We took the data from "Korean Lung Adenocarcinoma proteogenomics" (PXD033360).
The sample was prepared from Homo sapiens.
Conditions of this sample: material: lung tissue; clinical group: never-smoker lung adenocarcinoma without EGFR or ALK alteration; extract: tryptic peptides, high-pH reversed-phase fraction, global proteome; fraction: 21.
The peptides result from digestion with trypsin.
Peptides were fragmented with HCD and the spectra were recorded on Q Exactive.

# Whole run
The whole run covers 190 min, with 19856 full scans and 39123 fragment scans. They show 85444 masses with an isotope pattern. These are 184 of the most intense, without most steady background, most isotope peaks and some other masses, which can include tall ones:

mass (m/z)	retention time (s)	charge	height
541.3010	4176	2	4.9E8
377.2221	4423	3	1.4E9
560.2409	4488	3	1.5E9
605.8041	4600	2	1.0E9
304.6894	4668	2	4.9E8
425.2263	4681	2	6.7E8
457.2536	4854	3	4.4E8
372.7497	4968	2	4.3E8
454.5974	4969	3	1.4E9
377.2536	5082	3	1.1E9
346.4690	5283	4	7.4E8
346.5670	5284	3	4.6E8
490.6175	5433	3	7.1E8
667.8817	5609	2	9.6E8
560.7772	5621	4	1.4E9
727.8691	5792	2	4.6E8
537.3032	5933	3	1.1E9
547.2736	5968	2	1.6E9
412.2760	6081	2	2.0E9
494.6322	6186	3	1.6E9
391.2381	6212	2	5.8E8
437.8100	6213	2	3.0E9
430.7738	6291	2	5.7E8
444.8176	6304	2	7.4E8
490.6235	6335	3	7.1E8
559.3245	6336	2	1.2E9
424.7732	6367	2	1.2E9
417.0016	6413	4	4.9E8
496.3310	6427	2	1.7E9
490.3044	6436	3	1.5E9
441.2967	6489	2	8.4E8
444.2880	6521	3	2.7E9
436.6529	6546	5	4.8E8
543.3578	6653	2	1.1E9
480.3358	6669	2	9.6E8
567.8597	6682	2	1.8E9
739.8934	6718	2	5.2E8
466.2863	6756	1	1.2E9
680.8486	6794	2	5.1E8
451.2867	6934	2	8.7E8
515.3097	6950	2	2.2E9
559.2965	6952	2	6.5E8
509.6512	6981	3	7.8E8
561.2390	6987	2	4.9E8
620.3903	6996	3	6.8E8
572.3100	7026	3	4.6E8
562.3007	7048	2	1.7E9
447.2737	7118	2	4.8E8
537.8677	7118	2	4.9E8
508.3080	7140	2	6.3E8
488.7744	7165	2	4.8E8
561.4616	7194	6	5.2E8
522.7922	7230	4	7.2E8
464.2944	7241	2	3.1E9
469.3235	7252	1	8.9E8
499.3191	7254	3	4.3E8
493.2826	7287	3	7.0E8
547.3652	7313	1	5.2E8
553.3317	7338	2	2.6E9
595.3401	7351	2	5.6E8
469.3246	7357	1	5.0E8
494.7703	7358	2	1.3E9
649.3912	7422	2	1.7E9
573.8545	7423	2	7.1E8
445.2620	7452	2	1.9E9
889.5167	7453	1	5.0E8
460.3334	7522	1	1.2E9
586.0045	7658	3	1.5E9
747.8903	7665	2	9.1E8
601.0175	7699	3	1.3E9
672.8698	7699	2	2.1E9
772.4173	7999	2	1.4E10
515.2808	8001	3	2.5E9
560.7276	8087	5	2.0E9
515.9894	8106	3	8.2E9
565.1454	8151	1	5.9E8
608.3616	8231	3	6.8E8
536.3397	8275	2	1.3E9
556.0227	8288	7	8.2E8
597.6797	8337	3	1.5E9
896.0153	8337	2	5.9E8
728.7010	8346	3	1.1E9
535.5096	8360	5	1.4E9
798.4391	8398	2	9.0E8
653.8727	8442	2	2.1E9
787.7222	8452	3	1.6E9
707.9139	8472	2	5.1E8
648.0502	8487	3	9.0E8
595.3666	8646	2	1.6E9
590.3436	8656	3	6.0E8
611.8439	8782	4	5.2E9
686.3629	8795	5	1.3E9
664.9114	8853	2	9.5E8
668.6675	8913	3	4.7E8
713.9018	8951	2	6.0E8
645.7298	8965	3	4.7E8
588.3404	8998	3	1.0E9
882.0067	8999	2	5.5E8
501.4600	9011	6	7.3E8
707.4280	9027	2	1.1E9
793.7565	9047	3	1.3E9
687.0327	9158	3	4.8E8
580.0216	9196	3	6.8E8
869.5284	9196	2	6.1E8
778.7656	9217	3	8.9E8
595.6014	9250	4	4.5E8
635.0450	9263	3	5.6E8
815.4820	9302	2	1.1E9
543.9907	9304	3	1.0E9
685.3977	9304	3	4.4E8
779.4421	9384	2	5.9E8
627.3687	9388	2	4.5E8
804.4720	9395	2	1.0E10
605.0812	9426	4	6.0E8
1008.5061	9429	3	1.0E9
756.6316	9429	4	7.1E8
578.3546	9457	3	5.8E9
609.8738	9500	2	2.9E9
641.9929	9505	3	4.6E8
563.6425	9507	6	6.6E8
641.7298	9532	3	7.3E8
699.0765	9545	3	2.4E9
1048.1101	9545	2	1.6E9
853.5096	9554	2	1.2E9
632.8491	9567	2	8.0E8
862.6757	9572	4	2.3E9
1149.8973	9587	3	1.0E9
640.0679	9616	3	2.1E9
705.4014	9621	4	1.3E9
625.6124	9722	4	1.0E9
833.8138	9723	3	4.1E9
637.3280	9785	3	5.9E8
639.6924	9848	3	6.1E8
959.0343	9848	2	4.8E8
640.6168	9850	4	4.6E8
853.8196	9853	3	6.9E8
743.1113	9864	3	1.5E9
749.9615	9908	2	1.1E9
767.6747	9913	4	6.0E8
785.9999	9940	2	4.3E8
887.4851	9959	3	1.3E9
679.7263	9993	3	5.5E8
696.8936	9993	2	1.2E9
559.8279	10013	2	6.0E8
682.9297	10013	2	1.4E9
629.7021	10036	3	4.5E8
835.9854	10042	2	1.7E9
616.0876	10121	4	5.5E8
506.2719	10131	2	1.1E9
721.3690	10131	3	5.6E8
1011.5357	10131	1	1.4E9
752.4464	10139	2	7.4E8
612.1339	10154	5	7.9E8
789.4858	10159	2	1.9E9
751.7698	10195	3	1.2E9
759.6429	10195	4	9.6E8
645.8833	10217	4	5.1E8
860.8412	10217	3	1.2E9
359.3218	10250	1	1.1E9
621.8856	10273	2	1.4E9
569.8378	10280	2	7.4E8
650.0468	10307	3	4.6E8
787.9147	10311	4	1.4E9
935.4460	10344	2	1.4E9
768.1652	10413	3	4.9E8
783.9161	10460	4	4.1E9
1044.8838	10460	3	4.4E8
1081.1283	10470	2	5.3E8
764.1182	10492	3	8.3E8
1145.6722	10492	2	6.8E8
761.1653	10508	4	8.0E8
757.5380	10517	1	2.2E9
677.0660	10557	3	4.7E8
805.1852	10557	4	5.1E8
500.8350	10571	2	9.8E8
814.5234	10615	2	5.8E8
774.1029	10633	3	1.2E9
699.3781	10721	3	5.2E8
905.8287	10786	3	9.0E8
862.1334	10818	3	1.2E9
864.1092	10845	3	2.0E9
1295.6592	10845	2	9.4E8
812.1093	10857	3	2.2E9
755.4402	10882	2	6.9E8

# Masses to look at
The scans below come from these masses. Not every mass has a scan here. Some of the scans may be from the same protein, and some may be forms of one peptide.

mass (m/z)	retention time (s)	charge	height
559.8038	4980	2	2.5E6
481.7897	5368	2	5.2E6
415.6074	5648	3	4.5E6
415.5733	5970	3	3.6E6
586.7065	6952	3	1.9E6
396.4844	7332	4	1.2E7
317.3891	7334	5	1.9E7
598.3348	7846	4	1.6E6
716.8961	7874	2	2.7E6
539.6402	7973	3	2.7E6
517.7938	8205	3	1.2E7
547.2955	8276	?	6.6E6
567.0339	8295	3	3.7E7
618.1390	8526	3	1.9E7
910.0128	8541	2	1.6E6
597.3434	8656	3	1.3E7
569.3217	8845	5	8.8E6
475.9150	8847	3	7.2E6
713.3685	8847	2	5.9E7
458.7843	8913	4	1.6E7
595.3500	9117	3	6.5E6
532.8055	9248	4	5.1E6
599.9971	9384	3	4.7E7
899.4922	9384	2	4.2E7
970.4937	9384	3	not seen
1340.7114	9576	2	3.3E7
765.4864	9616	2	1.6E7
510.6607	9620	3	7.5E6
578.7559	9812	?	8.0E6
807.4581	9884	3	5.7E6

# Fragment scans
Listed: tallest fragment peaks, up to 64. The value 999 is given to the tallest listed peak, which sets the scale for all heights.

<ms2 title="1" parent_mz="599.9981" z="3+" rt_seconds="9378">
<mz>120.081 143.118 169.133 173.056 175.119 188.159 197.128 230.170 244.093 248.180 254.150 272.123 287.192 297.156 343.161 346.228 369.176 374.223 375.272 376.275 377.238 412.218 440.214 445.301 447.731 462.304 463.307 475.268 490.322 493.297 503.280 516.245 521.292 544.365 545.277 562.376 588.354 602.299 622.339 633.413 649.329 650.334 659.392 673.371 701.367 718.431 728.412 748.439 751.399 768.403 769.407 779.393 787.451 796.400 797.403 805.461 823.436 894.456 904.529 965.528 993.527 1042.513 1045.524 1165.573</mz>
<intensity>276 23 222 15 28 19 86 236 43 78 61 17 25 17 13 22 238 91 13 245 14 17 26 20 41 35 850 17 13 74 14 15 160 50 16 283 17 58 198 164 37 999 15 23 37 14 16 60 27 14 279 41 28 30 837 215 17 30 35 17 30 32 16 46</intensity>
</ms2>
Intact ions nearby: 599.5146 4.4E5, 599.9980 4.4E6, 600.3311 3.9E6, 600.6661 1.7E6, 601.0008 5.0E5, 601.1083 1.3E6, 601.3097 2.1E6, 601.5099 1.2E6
Interpreted peaks: 376.28 y1 | 463.31 y2 | 562.38 y3 | 633.41 y4 | 748.44 y5 | 805.46 y6 | 904.53 y7 | 287.19 b1 | 374.22 b2 | 521.29 b3 | 650.33 b4 | 797.40 b5 | 894.46 b6 | 993.53 b7 | 1165.57 b9 | 445.30 y2-H2O | 544.37 y3-H2O | 787.45 y6-H2O | 503.28 b3-H2O | 779.39 b5-H2O | 346.23 a2 | 493.30 a3 | 622.34 a4 | 769.41 a5 | 965.53 a7 | 169.13 internal-PV-CO | 173.06 internal-GD | 197.13 internal-PV | 244.09 internal-GDA | 254.15 internal-PVG | 272.12 internal-VGD | 343.16 internal-VGDA | 369.18 internal-PVGD | 440.21 internal-PVGDA | 120.08 Imm-F | 230.17 intact tag
Top hit: [+229.1629]-GSFEFPVGDAVSK[+229.1629]
Conf.: almost certain

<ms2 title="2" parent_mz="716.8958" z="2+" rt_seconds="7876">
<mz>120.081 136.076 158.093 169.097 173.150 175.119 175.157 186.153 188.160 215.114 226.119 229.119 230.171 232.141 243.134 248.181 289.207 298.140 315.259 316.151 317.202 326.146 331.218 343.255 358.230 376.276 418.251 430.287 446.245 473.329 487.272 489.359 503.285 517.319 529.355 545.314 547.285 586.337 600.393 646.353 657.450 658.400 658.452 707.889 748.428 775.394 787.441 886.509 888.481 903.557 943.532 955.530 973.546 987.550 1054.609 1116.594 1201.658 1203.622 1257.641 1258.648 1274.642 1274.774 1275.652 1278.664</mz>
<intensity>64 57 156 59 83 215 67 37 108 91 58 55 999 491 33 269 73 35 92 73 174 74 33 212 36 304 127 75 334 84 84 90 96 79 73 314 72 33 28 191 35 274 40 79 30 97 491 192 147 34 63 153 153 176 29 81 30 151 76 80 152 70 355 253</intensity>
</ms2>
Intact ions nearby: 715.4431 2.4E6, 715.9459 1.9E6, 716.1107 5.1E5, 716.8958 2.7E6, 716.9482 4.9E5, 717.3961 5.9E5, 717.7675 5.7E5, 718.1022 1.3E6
Interpreted peaks: 175.12 y1 | 232.14 y2 | 547.29 y5 | 646.35 y6 | 775.39 y7 | 888.48 y8 | 987.55 y9 | 1116.59 y10 | 317.20 b1 | 446.25 b2 | 545.31 b3 | 658.40 b4 | 787.44 b5 | 886.51 b6 | 973.55 b7 | 1201.66 b9 | 158.09 y1-NH3 | 215.11 y2-NH3 | 955.53 b7-H2O | 1054.61 b8-H2O | 289.21 a1 | 418.25 a2 | 517.32 a3 | 707.89 precursor-H2O 2+ | 229.12 internal-EV | 243.13 internal-LE | 298.14 internal-EVS-H2O | 316.15 internal-EVS | 230.17 intact tag
Top hit: [+229.1629]-SEVLEVSVEGR
Conf.: almost certain

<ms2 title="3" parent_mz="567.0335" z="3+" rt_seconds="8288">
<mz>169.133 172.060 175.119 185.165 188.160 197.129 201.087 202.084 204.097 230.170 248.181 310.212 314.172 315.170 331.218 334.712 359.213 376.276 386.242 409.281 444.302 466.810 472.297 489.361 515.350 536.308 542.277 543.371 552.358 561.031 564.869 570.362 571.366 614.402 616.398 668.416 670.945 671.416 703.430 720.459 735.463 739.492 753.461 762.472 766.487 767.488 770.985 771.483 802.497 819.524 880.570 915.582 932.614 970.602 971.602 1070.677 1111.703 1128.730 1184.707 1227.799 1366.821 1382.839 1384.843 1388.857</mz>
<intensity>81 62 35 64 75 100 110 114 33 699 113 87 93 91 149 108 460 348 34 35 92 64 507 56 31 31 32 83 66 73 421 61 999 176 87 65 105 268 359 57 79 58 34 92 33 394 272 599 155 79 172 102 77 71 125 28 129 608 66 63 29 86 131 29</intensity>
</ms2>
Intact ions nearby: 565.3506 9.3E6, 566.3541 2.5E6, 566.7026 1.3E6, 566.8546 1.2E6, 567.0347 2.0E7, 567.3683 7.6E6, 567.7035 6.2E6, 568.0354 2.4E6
Interpreted peaks: 376.28 y1 | 720.46 y4 | 819.52 y5 | 932.61 y6 | 466.81 y6 2+ | 1128.73 y8 | 564.87 y8 2+ | 1227.80 y9 | 614.40 y9 2+ | 670.95 y10 2+ | 359.21 b1 | 472.30 b2 | 571.37 b3 | 668.42 b4 | 767.49 b5 | 880.57 b6 | 515.35 y2-NH3 | 616.40 y3-NH3 | 703.43 y4-NH3 | 802.50 y5-NH3 | 915.58 y6-NH3 | 1111.70 y8-NH3 | 331.22 a1 | 444.30 a2 | 543.37 a3 | 739.49 a5 | 561.03 precursor-H2O 3+ | 169.13 internal-VP-CO | 197.13 internal-VP | 310.21 internal-IVP | 409.28 internal-IVPV | 230.17 intact tag
Top hit: [+229.1629]-EIVPVLVSTRK[+229.1629]
Conf.: almost certain

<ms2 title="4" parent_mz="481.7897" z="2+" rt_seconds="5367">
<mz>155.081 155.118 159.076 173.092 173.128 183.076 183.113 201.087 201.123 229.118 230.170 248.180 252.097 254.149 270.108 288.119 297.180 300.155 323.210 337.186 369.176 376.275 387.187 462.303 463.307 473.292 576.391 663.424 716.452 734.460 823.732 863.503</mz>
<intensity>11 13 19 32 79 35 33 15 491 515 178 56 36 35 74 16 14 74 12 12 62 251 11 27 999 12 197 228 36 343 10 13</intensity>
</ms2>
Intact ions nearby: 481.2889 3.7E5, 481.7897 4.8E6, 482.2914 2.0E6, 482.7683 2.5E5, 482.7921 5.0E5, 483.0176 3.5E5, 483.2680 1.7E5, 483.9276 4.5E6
Interpreted peaks: 376.28 y1 | 463.31 y2 | 576.39 y3 | 663.42 y4 | 734.46 y5 | 863.50 y6 | 229.12 b2 | 300.16 b3 | 387.19 b4 | 323.21 y4-H2O 2+ | 716.45 y5-H2O | 369.18 b4-H2O | 201.12 a2 | 159.08 internal-AS | 173.09 internal-EA-CO | 183.08 internal-EA-H2O | 201.09 internal-EA | 270.11 internal-EAS-H2O | 288.12 internal-EAS | 230.17 intact tag
Top hit: VEASISK[+229.1629]
Conf.: almost certain

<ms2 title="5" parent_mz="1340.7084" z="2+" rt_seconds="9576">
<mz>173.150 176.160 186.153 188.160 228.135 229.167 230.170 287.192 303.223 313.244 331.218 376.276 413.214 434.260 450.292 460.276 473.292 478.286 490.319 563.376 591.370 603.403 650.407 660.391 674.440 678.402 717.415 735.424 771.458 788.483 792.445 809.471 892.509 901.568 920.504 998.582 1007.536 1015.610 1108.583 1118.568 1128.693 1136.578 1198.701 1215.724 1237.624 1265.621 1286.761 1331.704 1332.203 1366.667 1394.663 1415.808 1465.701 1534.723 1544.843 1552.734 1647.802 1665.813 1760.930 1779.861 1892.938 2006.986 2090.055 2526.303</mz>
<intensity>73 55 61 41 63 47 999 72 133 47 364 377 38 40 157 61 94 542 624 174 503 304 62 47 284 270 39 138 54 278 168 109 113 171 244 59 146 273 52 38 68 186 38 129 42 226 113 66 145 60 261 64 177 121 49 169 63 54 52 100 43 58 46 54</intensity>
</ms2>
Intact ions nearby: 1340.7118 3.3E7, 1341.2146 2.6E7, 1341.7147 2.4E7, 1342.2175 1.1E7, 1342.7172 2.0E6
Interpreted peaks: 376.28 y1 | 490.32 y2 | 603.40 y3 | 674.44 y4 | 788.48 y5 | 901.57 y6 | 1015.61 y7 | 1128.69 y8 | 1215.72 y9 | 1286.76 y10 | 1415.81 y11 | 1544.84 y12 | 1760.93 y14 | 2090.06 y18 | 331.22 b1 | 478.29 b2 | 591.37 b3 | 678.40 b4 | 735.42 b5 | 792.45 b6 | 920.50 b7 | 1007.54 b8 | 1136.58 b9 | 1265.62 b10 | 1394.66 b11 | 1465.70 b12 | 1552.73 b13 | 1665.81 b14 | 1779.86 b15 | 1892.94 b16 | 2006.99 b17 | 473.29 y2-NH3 | 771.46 y5-NH3 | 998.58 y7-NH3 | 1198.70 y9-NH3 | 460.28 b2-H2O | 660.39 b4-H2O | 717.42 b5-H2O | 1118.57 b9-H2O | 1534.72 b13-H2O | 1647.80 b14-H2O | 303.22 a1 | 450.29 a2 | 563.38 a3 | 650.41 a4 | 892.51 a7 | 1108.58 a9 | 1237.62 a10 | 1366.67 a11 | 1331.70 precursor-H2O 2+ | 1332.20 precursor-NH3 2+ | 228.14 internal-IN | 413.21 internal-NLNA | 230.17 intact tag
Top hit: [+229.1629]-TFLSGGQSEEEASINLNAINK[+229.1629]
Conf.: almost certain

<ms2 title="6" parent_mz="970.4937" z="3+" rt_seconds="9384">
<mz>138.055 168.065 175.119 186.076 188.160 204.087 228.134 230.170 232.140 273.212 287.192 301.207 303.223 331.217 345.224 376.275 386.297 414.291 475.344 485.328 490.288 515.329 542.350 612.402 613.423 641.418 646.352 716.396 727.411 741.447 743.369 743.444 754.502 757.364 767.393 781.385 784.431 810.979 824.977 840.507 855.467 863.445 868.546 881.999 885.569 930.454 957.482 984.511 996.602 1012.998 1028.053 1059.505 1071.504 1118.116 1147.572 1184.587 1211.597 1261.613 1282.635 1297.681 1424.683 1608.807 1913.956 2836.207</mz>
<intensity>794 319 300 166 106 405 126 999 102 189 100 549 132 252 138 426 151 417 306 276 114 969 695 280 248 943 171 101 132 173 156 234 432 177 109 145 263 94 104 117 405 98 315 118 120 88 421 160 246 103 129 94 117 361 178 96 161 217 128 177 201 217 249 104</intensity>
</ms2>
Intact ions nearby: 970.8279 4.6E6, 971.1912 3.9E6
Interpreted peaks: 175.12 y1 | 646.35 y6 | 1071.50 y9 | 1184.59 y10 | 1297.68 y11 | 767.39 y13 2+ | 716.40 b4 | 863.45 b5 | 757.36 b11 2+ | 743.37 y7-H2O | 1261.61 b9-H2O | 230.17 intact tag
Top hit: [+229.1629]-YVSHFETEGPHVLLYFDSVPTSR
Conf.: highly likely

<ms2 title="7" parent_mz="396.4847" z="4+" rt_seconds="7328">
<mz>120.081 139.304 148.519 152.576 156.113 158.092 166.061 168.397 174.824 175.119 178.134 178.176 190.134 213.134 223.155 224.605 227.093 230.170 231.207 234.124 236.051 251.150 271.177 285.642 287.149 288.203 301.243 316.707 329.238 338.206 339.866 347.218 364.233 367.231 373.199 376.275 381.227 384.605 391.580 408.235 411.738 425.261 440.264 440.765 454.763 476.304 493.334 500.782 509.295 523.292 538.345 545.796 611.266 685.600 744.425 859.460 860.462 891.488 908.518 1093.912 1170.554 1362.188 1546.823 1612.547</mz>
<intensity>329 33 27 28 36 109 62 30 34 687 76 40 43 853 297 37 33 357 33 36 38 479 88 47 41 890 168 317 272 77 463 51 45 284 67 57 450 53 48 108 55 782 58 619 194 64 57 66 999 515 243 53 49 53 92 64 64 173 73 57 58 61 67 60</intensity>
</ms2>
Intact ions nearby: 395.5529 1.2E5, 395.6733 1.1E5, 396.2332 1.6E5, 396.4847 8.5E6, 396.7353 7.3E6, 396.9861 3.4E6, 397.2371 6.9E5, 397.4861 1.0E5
Interpreted peaks: 175.12 y1 | 288.20 y2 | 425.26 y3 | 213.13 y3 2+ | 538.35 y4 | 338.21 y5 2+ | 411.74 y6 2+ | 329.24 b1 | 476.30 b2 | 316.71 b3 2+ | 381.23 b4 2+ | 908.52 b5 | 454.76 b5 2+ | 523.29 b6 2+ | 158.09 y1-NH3 | 271.18 y2-NH3 | 408.24 y3-NH3 | 545.80 y8-NH3 2+ | 744.43 b4-NH3 | 891.49 b5-NH3 | 301.24 a1 | 223.16 internal-HL-CO | 251.15 internal-HL | 364.23 internal-LHL | 120.08 Imm-F | 230.17 intact tag
Top hit: [+229.1629]-VFREFHLHLR
Conf.: almost certain

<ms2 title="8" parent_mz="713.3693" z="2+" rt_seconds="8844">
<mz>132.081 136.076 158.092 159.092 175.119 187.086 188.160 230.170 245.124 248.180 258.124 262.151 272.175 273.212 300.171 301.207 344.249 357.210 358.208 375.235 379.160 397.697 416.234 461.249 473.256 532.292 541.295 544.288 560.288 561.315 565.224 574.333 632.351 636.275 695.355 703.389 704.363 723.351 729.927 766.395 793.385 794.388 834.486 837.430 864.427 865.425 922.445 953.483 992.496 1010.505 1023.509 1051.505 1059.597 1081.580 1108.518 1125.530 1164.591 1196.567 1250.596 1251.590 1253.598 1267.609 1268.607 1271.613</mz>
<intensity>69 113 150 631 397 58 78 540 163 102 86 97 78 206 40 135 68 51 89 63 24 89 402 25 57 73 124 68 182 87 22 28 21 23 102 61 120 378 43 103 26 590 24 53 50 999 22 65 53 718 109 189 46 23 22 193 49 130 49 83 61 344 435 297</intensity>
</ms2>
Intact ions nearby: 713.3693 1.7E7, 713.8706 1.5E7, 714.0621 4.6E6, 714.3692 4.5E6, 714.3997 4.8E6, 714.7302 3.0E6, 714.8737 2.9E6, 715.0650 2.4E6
Interpreted peaks: 175.12 y1 | 262.15 y2 | 375.24 y3 | 561.32 y4 | 632.35 y5 | 703.39 y6 | 953.48 y8 | 1010.51 y9 | 1125.53 y10 | 301.21 b1 | 416.23 b2 | 473.26 b3 | 560.29 b4 | 723.35 b5 | 794.39 b6 | 865.43 b7 | 1051.51 b8 | 1164.59 b9 | 158.09 y1-NH3 | 245.12 y2-NH3 | 358.21 y3-NH3 | 544.29 y4-NH3 | 992.50 y9-H2O | 273.21 a1 | 532.29 a4 | 695.36 a5 | 766.40 a6 | 837.43 a7 | 1023.51 a8 | 704.36 precursor-H2O 2+ | 258.12 internal-AW | 272.18 internal-WL-CO | 300.17 internal-WL | 379.16 internal-GSYA | 136.08 Imm-Y | 159.09 Imm-W | 230.17 intact tag
Top hit: [+229.1629]-ADGSYAAWLSR
Conf.: almost certain

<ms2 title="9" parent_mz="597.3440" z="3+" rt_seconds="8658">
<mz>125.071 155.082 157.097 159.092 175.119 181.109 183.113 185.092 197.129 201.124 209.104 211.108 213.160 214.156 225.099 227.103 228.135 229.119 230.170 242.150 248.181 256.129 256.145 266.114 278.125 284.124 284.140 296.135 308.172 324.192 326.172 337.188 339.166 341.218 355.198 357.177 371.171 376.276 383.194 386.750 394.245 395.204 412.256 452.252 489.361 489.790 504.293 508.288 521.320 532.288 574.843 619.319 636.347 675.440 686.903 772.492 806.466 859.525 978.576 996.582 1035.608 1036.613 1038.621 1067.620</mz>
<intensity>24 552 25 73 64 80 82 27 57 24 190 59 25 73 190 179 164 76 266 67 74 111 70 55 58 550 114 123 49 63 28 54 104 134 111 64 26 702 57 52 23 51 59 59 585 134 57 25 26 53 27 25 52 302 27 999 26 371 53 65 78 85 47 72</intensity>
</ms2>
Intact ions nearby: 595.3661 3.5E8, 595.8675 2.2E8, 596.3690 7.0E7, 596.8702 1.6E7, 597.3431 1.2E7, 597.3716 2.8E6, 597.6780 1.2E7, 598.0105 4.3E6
Interpreted peaks: 376.28 y1 | 489.36 y2 | 675.44 y3 | 772.49 y4 | 386.75 y4 2+ | 859.53 y5 | 996.58 y6 | 1067.62 y7 | 155.08 b2 | 284.12 b3 | 383.19 b4 | 978.58 y6-H2O | 489.79 y6-H2O 2+ | 574.84 y8-H2O 2+ | 266.11 b3-H2O | 256.13 a3 | 355.20 a4 | 157.10 internal-SP-CO | 181.11 internal-AH-CO | 185.09 internal-SP | 201.12 internal-EV-CO | 209.10 internal-AH | 211.11 internal-EV-H2O | 213.16 internal-LV | 214.16 internal-QL-CO | 225.10 internal-HS | 227.10 internal-PE | 228.14 internal-VQ | 229.12 internal-EV | 242.15 internal-QL | 256.15 internal-PW-CO | 278.13 internal-AHS-H2O | 284.14 internal-PW | 296.14 internal-AHS | 308.17 internal-VAH | 326.17 internal-PEV | 339.17 internal-EVQ-H2O | 341.22 internal-VQL | 357.18 internal-EVQ | 371.17 internal-SPW | 395.20 internal-VAHS | 412.26 internal-QLVA | 159.09 Imm-W | 230.17 intact tag
Top hit: GPEVQLVAHSPWLK[+229.1629]
Conf.: almost certain

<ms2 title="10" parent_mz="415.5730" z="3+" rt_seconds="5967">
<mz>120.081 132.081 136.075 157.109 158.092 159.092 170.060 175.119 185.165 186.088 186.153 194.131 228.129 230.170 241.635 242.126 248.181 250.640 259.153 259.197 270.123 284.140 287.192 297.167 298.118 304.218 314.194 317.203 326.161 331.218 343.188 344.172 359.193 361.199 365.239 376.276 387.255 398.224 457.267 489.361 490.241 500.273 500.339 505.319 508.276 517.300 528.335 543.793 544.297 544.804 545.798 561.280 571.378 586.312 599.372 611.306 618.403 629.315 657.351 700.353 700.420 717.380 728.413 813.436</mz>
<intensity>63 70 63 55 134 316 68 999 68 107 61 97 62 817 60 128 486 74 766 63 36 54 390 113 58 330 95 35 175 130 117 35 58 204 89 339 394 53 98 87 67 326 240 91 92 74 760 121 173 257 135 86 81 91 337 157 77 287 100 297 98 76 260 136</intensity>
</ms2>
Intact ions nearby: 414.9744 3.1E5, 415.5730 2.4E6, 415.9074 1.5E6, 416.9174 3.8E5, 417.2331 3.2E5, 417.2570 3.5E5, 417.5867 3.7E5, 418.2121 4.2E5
Interpreted peaks: 175.12 y1 | 331.22 y2 | 517.30 y3 | 259.15 y3 2+ | 717.38 y5 | 359.19 y5 2+ | 287.19 b1 | 528.34 b3 | 599.37 b4 | 728.41 b5 | 157.11 y1-H2O | 158.09 y1-NH3 | 314.19 y2-NH3 | 500.27 y3-NH3 | 250.64 y3-NH3 2+ | 629.32 y4-NH3 | 700.35 y5-NH3 | 813.44 y6-NH3 | 398.22 b2-NH3 | 259.20 a1 | 387.26 a2 | 500.34 a3 | 571.38 a4 | 700.42 a5 | 343.19 internal-WR | 159.09 Imm-W | 230.17 intact tag
Top hit: [+229.1629]-GQLAEWRR
Conf.: almost certain

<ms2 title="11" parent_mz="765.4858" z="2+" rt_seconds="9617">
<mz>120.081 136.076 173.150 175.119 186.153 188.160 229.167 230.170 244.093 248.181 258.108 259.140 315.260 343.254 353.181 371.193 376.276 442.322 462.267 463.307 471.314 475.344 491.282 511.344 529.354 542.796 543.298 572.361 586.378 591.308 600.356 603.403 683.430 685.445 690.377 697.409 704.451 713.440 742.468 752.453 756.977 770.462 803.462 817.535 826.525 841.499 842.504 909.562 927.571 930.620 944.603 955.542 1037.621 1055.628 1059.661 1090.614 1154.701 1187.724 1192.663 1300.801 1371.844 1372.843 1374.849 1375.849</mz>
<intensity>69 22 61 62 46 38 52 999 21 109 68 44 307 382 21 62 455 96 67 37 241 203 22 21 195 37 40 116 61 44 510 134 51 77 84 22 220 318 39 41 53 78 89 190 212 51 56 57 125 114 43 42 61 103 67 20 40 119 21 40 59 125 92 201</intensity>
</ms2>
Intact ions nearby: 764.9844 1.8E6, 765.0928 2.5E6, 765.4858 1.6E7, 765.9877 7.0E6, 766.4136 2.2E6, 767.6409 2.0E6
Interpreted peaks: 376.28 y1 | 475.34 y2 | 603.40 y3 | 704.45 y4 | 817.54 y5 | 930.62 y6 | 1059.66 y7 | 1187.72 y8 | 343.25 b1 | 471.31 b2 | 600.36 b3 | 713.44 b4 | 826.53 b5 | 927.57 b6 | 1055.63 b7 | 1154.70 b8 | 586.38 y3-NH3 | 909.56 b6-H2O | 1037.62 b7-H2O | 315.26 a1 | 572.36 a3 | 685.45 a4 | 756.98 precursor-NH3 2+ | 258.11 internal-QE | 353.18 internal-QEI-H2O | 371.19 internal-QEI | 230.17 intact tag
Top hit: [+229.1629]-IQEILTQVK[+229.1629]
Conf.: almost certain

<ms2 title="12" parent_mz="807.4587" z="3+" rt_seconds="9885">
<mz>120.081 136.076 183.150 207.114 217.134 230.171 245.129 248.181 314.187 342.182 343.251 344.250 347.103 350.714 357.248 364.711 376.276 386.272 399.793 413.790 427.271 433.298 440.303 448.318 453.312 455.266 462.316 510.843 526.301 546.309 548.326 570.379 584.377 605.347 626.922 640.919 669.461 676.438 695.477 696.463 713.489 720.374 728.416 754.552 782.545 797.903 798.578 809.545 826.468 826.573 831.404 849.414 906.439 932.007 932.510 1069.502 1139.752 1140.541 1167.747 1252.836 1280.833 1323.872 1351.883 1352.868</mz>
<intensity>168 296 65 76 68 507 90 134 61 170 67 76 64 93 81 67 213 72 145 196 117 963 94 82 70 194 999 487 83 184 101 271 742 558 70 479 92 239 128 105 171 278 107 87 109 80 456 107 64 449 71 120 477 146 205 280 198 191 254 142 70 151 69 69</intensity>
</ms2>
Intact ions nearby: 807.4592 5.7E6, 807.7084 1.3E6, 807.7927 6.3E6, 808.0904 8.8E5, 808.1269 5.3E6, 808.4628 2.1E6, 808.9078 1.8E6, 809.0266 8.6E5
Interpreted peaks: 376.28 y1 | 433.30 y2 | 548.33 y3 | 605.35 y4 | 720.37 y5 | 849.41 y6 | 906.44 y7 | 1069.50 y8 | 1140.54 y9 | 797.90 y13 2+ | 386.27 b1 | 713.49 b4 | 357.25 b4 2+ | 826.57 b5 | 413.79 b5 2+ | 462.32 b6 2+ | 510.84 b7 2+ | 1167.75 b8 | 584.38 b8 2+ | 1280.83 b9 | 640.92 b9 2+ | 676.44 b10 2+ | 831.40 y6-H2O | 695.48 b4-H2O | 696.46 b4-NH3 | 809.55 b5-NH3 | 453.31 b6-H2O 2+ | 798.58 a5 | 1139.75 a8 | 1252.84 a9 | 217.13 internal-PF-CO | 245.13 internal-PF | 342.18 internal-PPF | 455.27 internal-IPPF | 526.30 internal-PPFLA | 120.08 Imm-F | 136.08 Imm-Y | 230.17 intact tag
Top hit: [+229.1629]-RIITIPPFLAYGEDGDGK[+229.1629]
Conf.: almost certain

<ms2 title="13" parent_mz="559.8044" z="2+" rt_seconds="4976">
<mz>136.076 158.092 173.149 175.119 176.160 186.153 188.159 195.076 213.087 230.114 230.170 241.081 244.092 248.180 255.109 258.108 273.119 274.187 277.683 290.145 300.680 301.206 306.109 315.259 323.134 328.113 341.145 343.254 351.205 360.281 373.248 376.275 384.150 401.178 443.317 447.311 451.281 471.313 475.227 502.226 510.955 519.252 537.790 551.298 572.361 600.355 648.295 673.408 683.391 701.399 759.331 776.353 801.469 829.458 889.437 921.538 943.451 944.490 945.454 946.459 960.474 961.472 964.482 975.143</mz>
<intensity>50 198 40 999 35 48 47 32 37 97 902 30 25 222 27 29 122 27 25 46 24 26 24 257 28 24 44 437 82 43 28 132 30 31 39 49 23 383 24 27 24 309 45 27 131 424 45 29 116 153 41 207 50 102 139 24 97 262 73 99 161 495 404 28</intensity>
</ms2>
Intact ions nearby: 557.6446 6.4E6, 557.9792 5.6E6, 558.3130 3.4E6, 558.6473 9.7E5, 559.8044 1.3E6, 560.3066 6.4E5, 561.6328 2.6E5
Interpreted peaks: 175.12 y1 | 290.15 y2 | 519.25 y4 | 648.30 y5 | 776.35 y6 | 343.25 b1 | 471.31 b2 | 600.36 b3 | 701.40 b4 | 829.46 b5 | 944.49 b6 | 158.09 y1-NH3 | 273.12 y2-NH3 | 401.18 y3-NH3 | 502.23 y4-NH3 | 759.33 y6-NH3 | 683.39 b4-H2O | 315.26 a1 | 443.32 a2 | 572.36 a3 | 673.41 a4 | 801.47 a5 | 230.11 internal-TQ | 244.09 internal-QD | 258.11 internal-QE | 230.17 intact tag
Top hit: [+229.1629]-LQETQDR
Conf.: almost certain

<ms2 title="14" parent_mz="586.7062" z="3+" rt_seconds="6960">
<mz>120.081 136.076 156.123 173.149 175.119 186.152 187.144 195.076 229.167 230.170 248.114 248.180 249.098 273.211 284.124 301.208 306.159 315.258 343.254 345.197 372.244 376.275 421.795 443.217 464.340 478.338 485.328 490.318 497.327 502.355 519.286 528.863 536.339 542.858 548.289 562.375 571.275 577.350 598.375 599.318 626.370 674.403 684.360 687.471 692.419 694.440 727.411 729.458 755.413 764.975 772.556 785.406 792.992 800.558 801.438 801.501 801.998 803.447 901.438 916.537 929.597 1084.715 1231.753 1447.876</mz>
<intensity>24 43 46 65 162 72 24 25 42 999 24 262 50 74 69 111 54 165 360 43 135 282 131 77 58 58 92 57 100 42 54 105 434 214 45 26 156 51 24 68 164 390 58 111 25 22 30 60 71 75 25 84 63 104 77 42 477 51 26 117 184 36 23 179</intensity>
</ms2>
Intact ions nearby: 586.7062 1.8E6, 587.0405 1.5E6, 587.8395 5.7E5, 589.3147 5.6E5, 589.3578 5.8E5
Interpreted peaks: 376.28 y1 | 490.32 y2 | 577.35 y3 | 674.40 y4 | 803.45 y5 | 916.54 y6 | 729.46 y9 2+ | 301.21 b1 | 372.24 b2 | 485.33 b3 | 421.80 b4 2+ | 478.34 b5 2+ | 1084.72 b6 | 542.86 b6 2+ | 273.21 a1 | 230.17 intact tag
Top hit: [+229.1629]-AALK[+229.1629]LEPSNK[+229.1629]
Conf.: almost certain
Looks chimeric with: [+229.1629]-IPGEETDTIQHMR, 3+, precursor 585.97. Ions: 175.12 y1 | 306.16 y2 | 443.22 y3 | 497.33 b3 | 571.28 y4 | 626.37 b4 | 684.36 y5 | 755.41 b5 | 785.41 y6

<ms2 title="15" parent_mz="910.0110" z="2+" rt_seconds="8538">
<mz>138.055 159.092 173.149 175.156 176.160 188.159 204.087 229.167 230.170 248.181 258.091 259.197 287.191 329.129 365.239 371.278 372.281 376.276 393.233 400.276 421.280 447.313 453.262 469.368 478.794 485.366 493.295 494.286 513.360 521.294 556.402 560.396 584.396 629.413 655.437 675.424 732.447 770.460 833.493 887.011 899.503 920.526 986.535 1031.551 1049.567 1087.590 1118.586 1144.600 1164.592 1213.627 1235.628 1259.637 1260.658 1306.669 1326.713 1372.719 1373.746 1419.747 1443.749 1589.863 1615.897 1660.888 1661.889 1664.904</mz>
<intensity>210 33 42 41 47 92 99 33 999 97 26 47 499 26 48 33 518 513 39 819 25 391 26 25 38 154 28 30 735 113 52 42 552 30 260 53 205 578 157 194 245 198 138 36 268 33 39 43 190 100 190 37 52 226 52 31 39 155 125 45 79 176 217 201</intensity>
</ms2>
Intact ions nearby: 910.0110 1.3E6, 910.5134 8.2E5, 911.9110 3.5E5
Interpreted peaks: 376.28 y1 | 447.31 y2 | 560.40 y3 | 675.42 y4 | 732.45 y5 | 833.49 y6 | 920.53 y7 | 1049.57 y8 | 1164.59 y9 | 1235.63 y10 | 1306.67 y11 | 1419.75 y12 | 287.19 b1 | 400.28 b2 | 513.36 b3 | 584.40 b4 | 655.44 b5 | 770.46 b6 | 899.50 b7 | 986.54 b8 | 1087.59 b9 | 1144.60 b10 | 1259.64 b11 | 1372.72 b12 | 1443.75 b13 | 1031.55 y8-H2O | 259.20 a1 | 372.28 a2 | 485.37 a3 | 556.40 a4 | 230.17 intact tag
Top hit: [+229.1629]-GILAADESTGS[+27.9949]IAK[+229.1629]
Conf.: highly likely

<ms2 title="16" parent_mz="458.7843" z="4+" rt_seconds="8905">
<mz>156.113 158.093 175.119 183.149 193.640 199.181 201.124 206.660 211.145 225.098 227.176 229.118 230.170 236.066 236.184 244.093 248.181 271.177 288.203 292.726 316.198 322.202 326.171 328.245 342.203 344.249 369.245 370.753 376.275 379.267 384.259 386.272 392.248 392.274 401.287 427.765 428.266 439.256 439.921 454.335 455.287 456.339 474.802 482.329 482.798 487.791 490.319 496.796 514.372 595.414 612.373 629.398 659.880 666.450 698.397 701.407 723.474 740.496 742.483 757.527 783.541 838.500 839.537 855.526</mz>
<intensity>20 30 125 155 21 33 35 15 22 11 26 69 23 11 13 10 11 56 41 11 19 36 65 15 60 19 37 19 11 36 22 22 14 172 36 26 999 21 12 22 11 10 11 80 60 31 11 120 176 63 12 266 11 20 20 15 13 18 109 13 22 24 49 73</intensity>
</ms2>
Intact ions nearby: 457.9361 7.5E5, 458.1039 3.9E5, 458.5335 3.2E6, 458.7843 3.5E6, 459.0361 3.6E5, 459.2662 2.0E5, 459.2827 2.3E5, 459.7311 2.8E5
Interpreted peaks: 175.12 y1 | 288.20 y2 | 401.29 y3 | 514.37 y4 | 629.40 y5 | 742.48 y6 | 839.54 y7 | 386.27 b1 | 193.64 b1 2+ | 740.50 b5 | 370.75 b5 2+ | 855.53 b6 | 428.27 b6 2+ | 496.80 b7 2+ | 439.92 b10 3+ | 158.09 y1-NH3 | 271.18 y2-NH3 | 384.26 y3-NH3 | 612.37 y5-NH3 | 482.33 b2-NH3 | 595.41 b3-NH3 | 666.45 b4-NH3 | 723.47 b5-NH3 | 838.50 b6-NH3 | 487.79 b7-H2O 2+ | 183.15 internal-PI-CO | 199.18 internal-LL-CO | 201.12 internal-ID-CO | 211.15 internal-PI | 227.18 internal-LL | 229.12 internal-ID | 244.09 internal-AGD | 326.17 internal-PID | 342.20 internal-IDL | 439.26 internal-PIDL | 455.29 internal-IDLL | 230.17 intact tag
Top hit: [+229.1629]-RLLAGDHPIDLLLR at M+1
Conf.: almost certain

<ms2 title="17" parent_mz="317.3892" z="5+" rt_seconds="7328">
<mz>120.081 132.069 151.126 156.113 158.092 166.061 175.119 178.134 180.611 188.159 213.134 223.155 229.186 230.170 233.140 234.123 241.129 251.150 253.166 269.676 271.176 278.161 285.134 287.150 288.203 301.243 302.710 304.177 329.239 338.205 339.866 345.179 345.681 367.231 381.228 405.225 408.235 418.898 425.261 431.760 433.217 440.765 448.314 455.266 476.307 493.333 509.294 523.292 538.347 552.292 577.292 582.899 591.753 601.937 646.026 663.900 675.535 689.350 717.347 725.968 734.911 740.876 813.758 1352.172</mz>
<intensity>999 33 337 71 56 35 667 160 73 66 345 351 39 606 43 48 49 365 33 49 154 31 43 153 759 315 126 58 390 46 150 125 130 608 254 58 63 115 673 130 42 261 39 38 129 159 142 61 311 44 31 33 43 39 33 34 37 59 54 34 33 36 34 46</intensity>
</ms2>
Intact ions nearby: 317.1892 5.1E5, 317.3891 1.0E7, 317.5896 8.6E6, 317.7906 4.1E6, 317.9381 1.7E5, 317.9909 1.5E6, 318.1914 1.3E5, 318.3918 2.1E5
Same neutral mass as scan 7, in a different charge state and at about the same time. Shared peaks include scan 7's b4 2+, b6 2+, y1, y2, y3, y3 2+, y4 and y5 2+.
Interpreted peaks: 175.12 y1 | 288.20 y2 | 425.26 y3 | 213.13 y3 2+ | 538.35 y4 | 269.68 y4 2+ | 338.21 y5 2+ | 418.90 y9 3+ | 329.24 b1 | 476.31 b2 | 381.23 b4 2+ | 523.29 b6 2+ | 158.09 y1-NH3 | 271.18 y2-NH3 | 408.24 y3-NH3 | 301.24 a1 | 448.31 a2 | 223.16 internal-HL-CO | 251.15 internal-HL | 285.13 internal-FH | 304.18 internal-FR | 433.22 internal-FRE | 120.08 Imm-F | 230.17 intact tag
Top hit: [+229.1629]-VFREFHLHLR
Conf.: almost certain

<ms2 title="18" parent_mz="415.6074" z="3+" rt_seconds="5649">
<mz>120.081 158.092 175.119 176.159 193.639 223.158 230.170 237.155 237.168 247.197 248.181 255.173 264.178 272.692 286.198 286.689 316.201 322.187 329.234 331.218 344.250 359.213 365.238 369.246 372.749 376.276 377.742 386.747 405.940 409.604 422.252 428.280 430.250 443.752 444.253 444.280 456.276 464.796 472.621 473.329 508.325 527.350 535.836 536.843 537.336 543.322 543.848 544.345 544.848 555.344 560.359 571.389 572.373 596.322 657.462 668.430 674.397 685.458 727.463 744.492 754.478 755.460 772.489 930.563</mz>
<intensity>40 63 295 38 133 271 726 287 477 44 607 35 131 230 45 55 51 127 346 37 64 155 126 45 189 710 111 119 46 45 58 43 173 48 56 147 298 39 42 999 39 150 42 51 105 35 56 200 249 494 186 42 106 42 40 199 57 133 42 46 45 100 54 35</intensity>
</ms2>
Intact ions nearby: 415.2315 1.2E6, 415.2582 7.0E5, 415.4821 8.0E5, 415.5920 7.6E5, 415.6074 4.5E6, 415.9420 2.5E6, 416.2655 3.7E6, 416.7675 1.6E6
Interpreted peaks: 376.28 y1 | 473.33 y2 | 237.17 y2 2+ | 560.36 y3 | 193.64 b1 2+ | 237.16 b2 2+ | 572.37 b3 | 286.69 b3 2+ | 685.46 b4 | 772.49 b5 | 386.75 b5 2+ | 456.28 b2-NH3 | 555.34 b3-NH3 | 668.43 b4-NH3 | 754.48 b5-H2O | 755.46 b5-NH3 | 377.74 b5-H2O 2+ | 657.46 a4 | 744.49 a5 | 409.60 precursor-H2O 3+ | 230.17 intact tag
Top hit: [+229.1629]-RSVLSPK[+229.1629]
Conf.: almost certain

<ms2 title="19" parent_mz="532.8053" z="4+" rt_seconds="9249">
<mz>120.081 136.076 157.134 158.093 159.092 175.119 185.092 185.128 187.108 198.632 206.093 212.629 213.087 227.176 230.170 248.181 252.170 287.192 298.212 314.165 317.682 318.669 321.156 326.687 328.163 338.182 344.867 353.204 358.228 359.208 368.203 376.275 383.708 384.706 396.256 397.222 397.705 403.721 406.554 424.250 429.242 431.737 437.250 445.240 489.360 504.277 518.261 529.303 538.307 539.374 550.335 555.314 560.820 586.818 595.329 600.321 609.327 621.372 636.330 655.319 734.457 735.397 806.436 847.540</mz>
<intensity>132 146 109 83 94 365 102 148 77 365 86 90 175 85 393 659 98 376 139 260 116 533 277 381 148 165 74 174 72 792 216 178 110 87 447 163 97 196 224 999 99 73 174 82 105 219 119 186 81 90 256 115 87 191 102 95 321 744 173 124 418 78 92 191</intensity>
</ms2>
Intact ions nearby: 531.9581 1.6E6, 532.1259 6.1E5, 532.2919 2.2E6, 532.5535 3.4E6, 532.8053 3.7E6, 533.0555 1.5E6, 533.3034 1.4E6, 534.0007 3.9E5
Interpreted peaks: 175.12 y1 | 338.18 y2 | 437.25 y3 | 550.34 y4 | 621.37 y5 | 734.46 y6 | 847.54 y7 | 287.19 b1 | 424.25 b2 | 212.63 b2 2+ | 636.33 b4 | 318.67 b4 2+ | 735.40 b5 | 368.20 b5 2+ | 806.44 b6 | 403.72 b6 2+ | 158.09 y1-NH3 | 321.16 y2-NH3 | 445.24 b7-H2O 2+ | 396.26 a2 | 157.13 internal-LA-CO | 185.09 internal-PD-CO | 185.13 internal-LA | 213.09 internal-PD | 227.18 internal-IL | 298.21 internal-ILA | 136.08 Imm-Y | 230.17 intact tag
Top hit: [+229.1629]-GHPDVATM[+15.9949]LNILALVYR
Conf.: highly likely

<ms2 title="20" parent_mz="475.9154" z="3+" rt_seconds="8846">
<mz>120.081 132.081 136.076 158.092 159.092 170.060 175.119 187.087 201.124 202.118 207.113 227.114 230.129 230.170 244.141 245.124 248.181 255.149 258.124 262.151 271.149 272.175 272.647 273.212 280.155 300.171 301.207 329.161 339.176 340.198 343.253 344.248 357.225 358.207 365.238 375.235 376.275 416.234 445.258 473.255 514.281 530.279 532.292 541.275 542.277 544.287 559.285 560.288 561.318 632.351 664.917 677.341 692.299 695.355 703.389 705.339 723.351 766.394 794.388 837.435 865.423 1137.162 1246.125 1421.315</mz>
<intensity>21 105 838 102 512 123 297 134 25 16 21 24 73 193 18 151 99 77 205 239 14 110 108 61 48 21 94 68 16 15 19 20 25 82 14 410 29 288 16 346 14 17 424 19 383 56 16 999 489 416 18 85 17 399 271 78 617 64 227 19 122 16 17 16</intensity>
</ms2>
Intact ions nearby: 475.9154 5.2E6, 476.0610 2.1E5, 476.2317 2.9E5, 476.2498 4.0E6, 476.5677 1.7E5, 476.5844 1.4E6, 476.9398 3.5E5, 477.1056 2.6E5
The same neutral mass as scan 8, at another charge and at about the same time. Shared peaks include scan 8's b6, b7, y1, y2, y3, y4, y5 and y6.
Interpreted peaks: 175.12 y1 | 262.15 y2 | 375.24 y3 | 561.32 y4 | 632.35 y5 | 703.39 y6 | 301.21 b1 | 416.23 b2 | 473.26 b3 | 560.29 b4 | 723.35 b5 | 794.39 b6 | 865.42 b7 | 158.09 y1-NH3 | 244.14 y2-H2O | 245.12 y2-NH3 | 357.23 y3-H2O | 358.21 y3-NH3 | 544.29 y4-NH3 | 272.65 y4-NH3 2+ | 542.28 b4-H2O | 705.34 b5-H2O | 273.21 a1 | 445.26 a3 | 532.29 a4 | 695.36 a5 | 766.39 a6 | 837.44 a7 | 201.12 internal-LS | 230.13 internal-AW-CO | 258.12 internal-AW | 272.18 internal-WL-CO | 300.17 internal-WL | 329.16 internal-AAW | 136.08 Imm-Y | 159.09 Imm-W | 230.17 intact tag
Top hit: [+229.1629]-ADGSYAAWLSR
Conf.: almost certain

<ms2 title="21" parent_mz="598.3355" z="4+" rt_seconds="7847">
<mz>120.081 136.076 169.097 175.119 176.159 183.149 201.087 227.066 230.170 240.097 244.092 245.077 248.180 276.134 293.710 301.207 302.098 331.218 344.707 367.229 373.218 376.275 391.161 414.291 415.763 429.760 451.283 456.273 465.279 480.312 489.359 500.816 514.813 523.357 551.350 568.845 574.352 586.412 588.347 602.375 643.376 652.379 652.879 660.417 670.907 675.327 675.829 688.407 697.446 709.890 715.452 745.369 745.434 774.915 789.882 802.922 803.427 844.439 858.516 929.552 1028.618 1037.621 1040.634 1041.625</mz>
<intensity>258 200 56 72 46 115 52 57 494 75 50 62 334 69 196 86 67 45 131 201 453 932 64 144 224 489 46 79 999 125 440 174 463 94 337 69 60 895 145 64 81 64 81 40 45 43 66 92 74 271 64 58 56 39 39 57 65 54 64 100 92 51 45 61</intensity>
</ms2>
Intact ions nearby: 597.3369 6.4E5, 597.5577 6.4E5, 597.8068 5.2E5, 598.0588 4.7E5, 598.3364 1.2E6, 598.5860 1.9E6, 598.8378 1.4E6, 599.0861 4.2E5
Interpreted peaks: 376.28 y1 | 489.36 y2 | 586.41 y3 | 293.71 y3 2+ | 715.45 y4 | 301.21 b1 | 414.29 b2 | 551.35 b3 | 688.41 b4 | 344.71 b4 2+ | 745.43 b5 | 373.22 b5 2+ | 858.52 b6 | 429.76 b6 2+ | 929.55 b7 | 465.28 b7 2+ | 1028.62 b8 | 514.81 b8 2+ | 588.35 b9 2+ | 652.38 b10 2+ | 709.89 b11 2+ | 802.92 b13 2+ | 697.45 y4-H2O | 456.27 b7-H2O 2+ | 643.38 b10-H2O 2+ | 523.36 a3 | 660.42 a4 | 201.09 internal-AE | 227.07 internal-DE-H2O | 244.09 internal-QD | 245.08 internal-DE | 276.13 internal-FQ | 302.10 internal-DEG | 391.16 internal-FQD | 120.08 Imm-F | 230.17 intact tag | 652.88 b10 2+ 13C | 803.43 b13 2+ 13C
Top hit: [+229.1629]-ALHHGLAVFQDEGAEPLK[+229.1629]
Conf.: almost certain

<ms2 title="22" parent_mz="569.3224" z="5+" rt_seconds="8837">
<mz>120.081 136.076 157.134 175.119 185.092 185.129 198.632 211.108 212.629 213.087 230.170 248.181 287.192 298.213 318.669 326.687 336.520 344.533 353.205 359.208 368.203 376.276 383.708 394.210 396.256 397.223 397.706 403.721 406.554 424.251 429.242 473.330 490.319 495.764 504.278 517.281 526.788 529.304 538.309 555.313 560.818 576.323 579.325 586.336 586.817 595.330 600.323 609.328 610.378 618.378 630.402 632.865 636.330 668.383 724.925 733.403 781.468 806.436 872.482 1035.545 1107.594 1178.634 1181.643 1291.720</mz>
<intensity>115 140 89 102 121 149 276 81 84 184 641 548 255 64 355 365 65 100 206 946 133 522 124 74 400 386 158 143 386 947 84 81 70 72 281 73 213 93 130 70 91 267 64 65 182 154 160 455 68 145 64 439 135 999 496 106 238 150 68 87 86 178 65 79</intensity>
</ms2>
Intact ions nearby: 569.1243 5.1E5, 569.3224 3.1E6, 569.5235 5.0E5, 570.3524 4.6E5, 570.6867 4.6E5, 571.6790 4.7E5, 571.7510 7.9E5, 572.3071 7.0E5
Against scan 19, this peptide measures about 714.38 Da heavier. Shared peaks include scan 19's b1, b2, b2 2+, b4, b4 2+, b5 2+, b6 and b6 2+.
Interpreted peaks: 376.28 y1 | 490.32 y2 | 618.38 y3 | 733.40 y4 | 526.79 y6 2+ | 576.32 y7 2+ | 632.87 y8 2+ | 668.38 y9 2+ | 724.93 y10 2+ | 781.47 y11 2+ | 287.19 b1 | 424.25 b2 | 212.63 b2 2+ | 636.33 b4 | 318.67 b4 2+ | 368.20 b5 2+ | 806.44 b6 | 403.72 b6 2+ | 872.48 y5-NH3 | 1035.55 y6-NH3 | 396.26 a2 | 157.13 internal-LA-CO | 185.09 internal-PD-CO | 185.13 internal-LA | 213.09 internal-PD | 298.21 internal-ILA | 136.08 Imm-Y | 230.17 intact tag
Top hit: [+229.1629]-GHPDVATM[+15.9949]LNILALVYRDQNK[+229.1629]
Conf.: highly likely

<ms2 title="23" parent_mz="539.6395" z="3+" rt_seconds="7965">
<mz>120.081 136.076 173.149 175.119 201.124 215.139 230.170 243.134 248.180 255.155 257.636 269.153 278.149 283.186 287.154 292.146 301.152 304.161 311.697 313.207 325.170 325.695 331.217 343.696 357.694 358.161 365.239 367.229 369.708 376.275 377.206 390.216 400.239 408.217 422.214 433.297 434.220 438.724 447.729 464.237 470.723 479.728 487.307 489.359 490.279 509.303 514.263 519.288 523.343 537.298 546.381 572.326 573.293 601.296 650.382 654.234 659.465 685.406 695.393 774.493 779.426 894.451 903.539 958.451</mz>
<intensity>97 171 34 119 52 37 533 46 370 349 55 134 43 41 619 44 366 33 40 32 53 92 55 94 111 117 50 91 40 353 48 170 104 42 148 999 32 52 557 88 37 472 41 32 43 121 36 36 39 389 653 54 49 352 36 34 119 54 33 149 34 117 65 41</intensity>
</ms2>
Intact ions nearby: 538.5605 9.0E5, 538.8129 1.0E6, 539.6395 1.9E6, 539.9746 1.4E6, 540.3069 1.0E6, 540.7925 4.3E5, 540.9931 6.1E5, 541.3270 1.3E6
Interpreted peaks: 376.28 y1 | 433.30 y2 | 546.38 y3 | 659.47 y4 | 774.49 y5 | 903.54 y6 | 377.21 b1 | 464.24 b2 | 601.30 b3 | 301.15 b3 2+ | 357.69 b4 2+ | 422.21 b5 2+ | 958.45 b6 | 479.73 b6 2+ | 400.24 b2-CH4SO | 537.30 b3-CH4SO | 292.15 b3-H2O 2+ | 650.38 b4-CH4SO | 779.43 b5-CH4SO | 894.45 b6-CH4SO | 470.72 b6-H2O 2+ | 215.14 internal-LE-CO | 243.13 internal-LE | 358.16 internal-LED | 230.17 intact tag
Top hit: [+229.1629]-M[+15.9949]SHLEDILGK[+229.1629]
Conf.: almost certain

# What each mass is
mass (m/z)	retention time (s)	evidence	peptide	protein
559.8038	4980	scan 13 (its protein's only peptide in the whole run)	[+229.1629]-LQETQDR	TAF7 (rests on one peptide)
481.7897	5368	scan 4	VEASISK[+229.1629]	C4B (or a close relative)
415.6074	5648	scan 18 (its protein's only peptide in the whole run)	[+229.1629]-RSVLSPK[+229.1629]	FAM98A (rests on one peptide)
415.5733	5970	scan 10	[+229.1629]-GQLAEWRR	IRGQ
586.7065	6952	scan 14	[+229.1629]-AALK[+229.1629]LEPSNK[+229.1629]	FKBP8
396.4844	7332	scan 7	[+229.1629]-VFREFHLHLR	C4B (or a close relative)
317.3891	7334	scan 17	[+229.1629]-VFREFHLHLR	C4B (or a close relative)
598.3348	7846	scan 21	[+229.1629]-ALHHGLAVFQDEGAEPLK[+229.1629]	C4B (or a close relative)
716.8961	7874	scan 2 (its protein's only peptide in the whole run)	[+229.1629]-SEVLEVSVEGR	ATG101 (rests on one peptide)
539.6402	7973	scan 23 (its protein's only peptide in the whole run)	[+229.1629]-M[+15.9949]SHLEDILGK[+229.1629]	SUN1 (rests on one peptide)
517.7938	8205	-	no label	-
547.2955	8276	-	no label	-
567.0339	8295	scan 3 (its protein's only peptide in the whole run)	[+229.1629]-EIVPVLVSTRK[+229.1629]	ACAT2 (rests on one peptide)
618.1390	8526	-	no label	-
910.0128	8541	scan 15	[+229.1629]-GILAADESTGS[+27.9949]IAK[+229.1629]	ALDOA
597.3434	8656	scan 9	GPEVQLVAHSPWLK[+229.1629]	C4B (or a close relative)
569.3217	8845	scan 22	[+229.1629]-GHPDVATM[+15.9949]LNILALVYRDQNK[+229.1629]	KLC4
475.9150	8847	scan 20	[+229.1629]-ADGSYAAWLSR	C4B (or a close relative)
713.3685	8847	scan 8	[+229.1629]-ADGSYAAWLSR	C4B (or a close relative)
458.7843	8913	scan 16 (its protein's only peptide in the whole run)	[+229.1629]-RLLAGDHPIDLLLR at M+1	SPARCL1 (rests on one peptide)
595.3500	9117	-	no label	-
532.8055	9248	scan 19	[+229.1629]-GHPDVATM[+15.9949]LNILALVYR	KLC4
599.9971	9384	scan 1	[+229.1629]-GSFEFPVGDAVSK[+229.1629]	C4B (or a close relative)
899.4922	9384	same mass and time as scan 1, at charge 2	[+229.1629]-GSFEFPVGDAVSK[+229.1629]	C4B (or a close relative)
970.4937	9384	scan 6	[+229.1629]-YVSHFETEGPHVLLYFDSVPTSR	C4B (or a close relative)
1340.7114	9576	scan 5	[+229.1629]-TFLSGGQSEEEASINLNAINK[+229.1629]	ALDOA
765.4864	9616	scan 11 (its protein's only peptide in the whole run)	[+229.1629]-IQEILTQVK[+229.1629]	IGF2BP3 (rests on one peptide)
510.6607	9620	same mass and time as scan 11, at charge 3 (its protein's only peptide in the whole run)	[+229.1629]-IQEILTQVK[+229.1629]	IGF2BP3 (rests on one peptide)
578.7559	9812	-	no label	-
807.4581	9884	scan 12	[+229.1629]-RIITIPPFLAYGEDGDGK[+229.1629]	FKBP9

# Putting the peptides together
- Scans 1, 4, 6, 7, 8, 9, 17, 20 and 21: 7 peptides of Complement C4-B (C4B, P0C0L5). These scans cover residues 105-118, 829-838, 917-929, 1062-1072, 1148-1165, 1168-1174 and 1511-1533 of its 1744 residues. Each could also come from a close relative.
- Scans 5 and 15: 2 peptides of Fructose-bisphosphate aldolase A (ALDOA, P04075). These scans cover residues 29-42 and 269-289 of its 364 residues.
- Scans 19 and 22: 2 peptides of Kinesin light chain 4 (KLC4, Q9NSK0). These scans cover residues 248-268 of its 619 residues.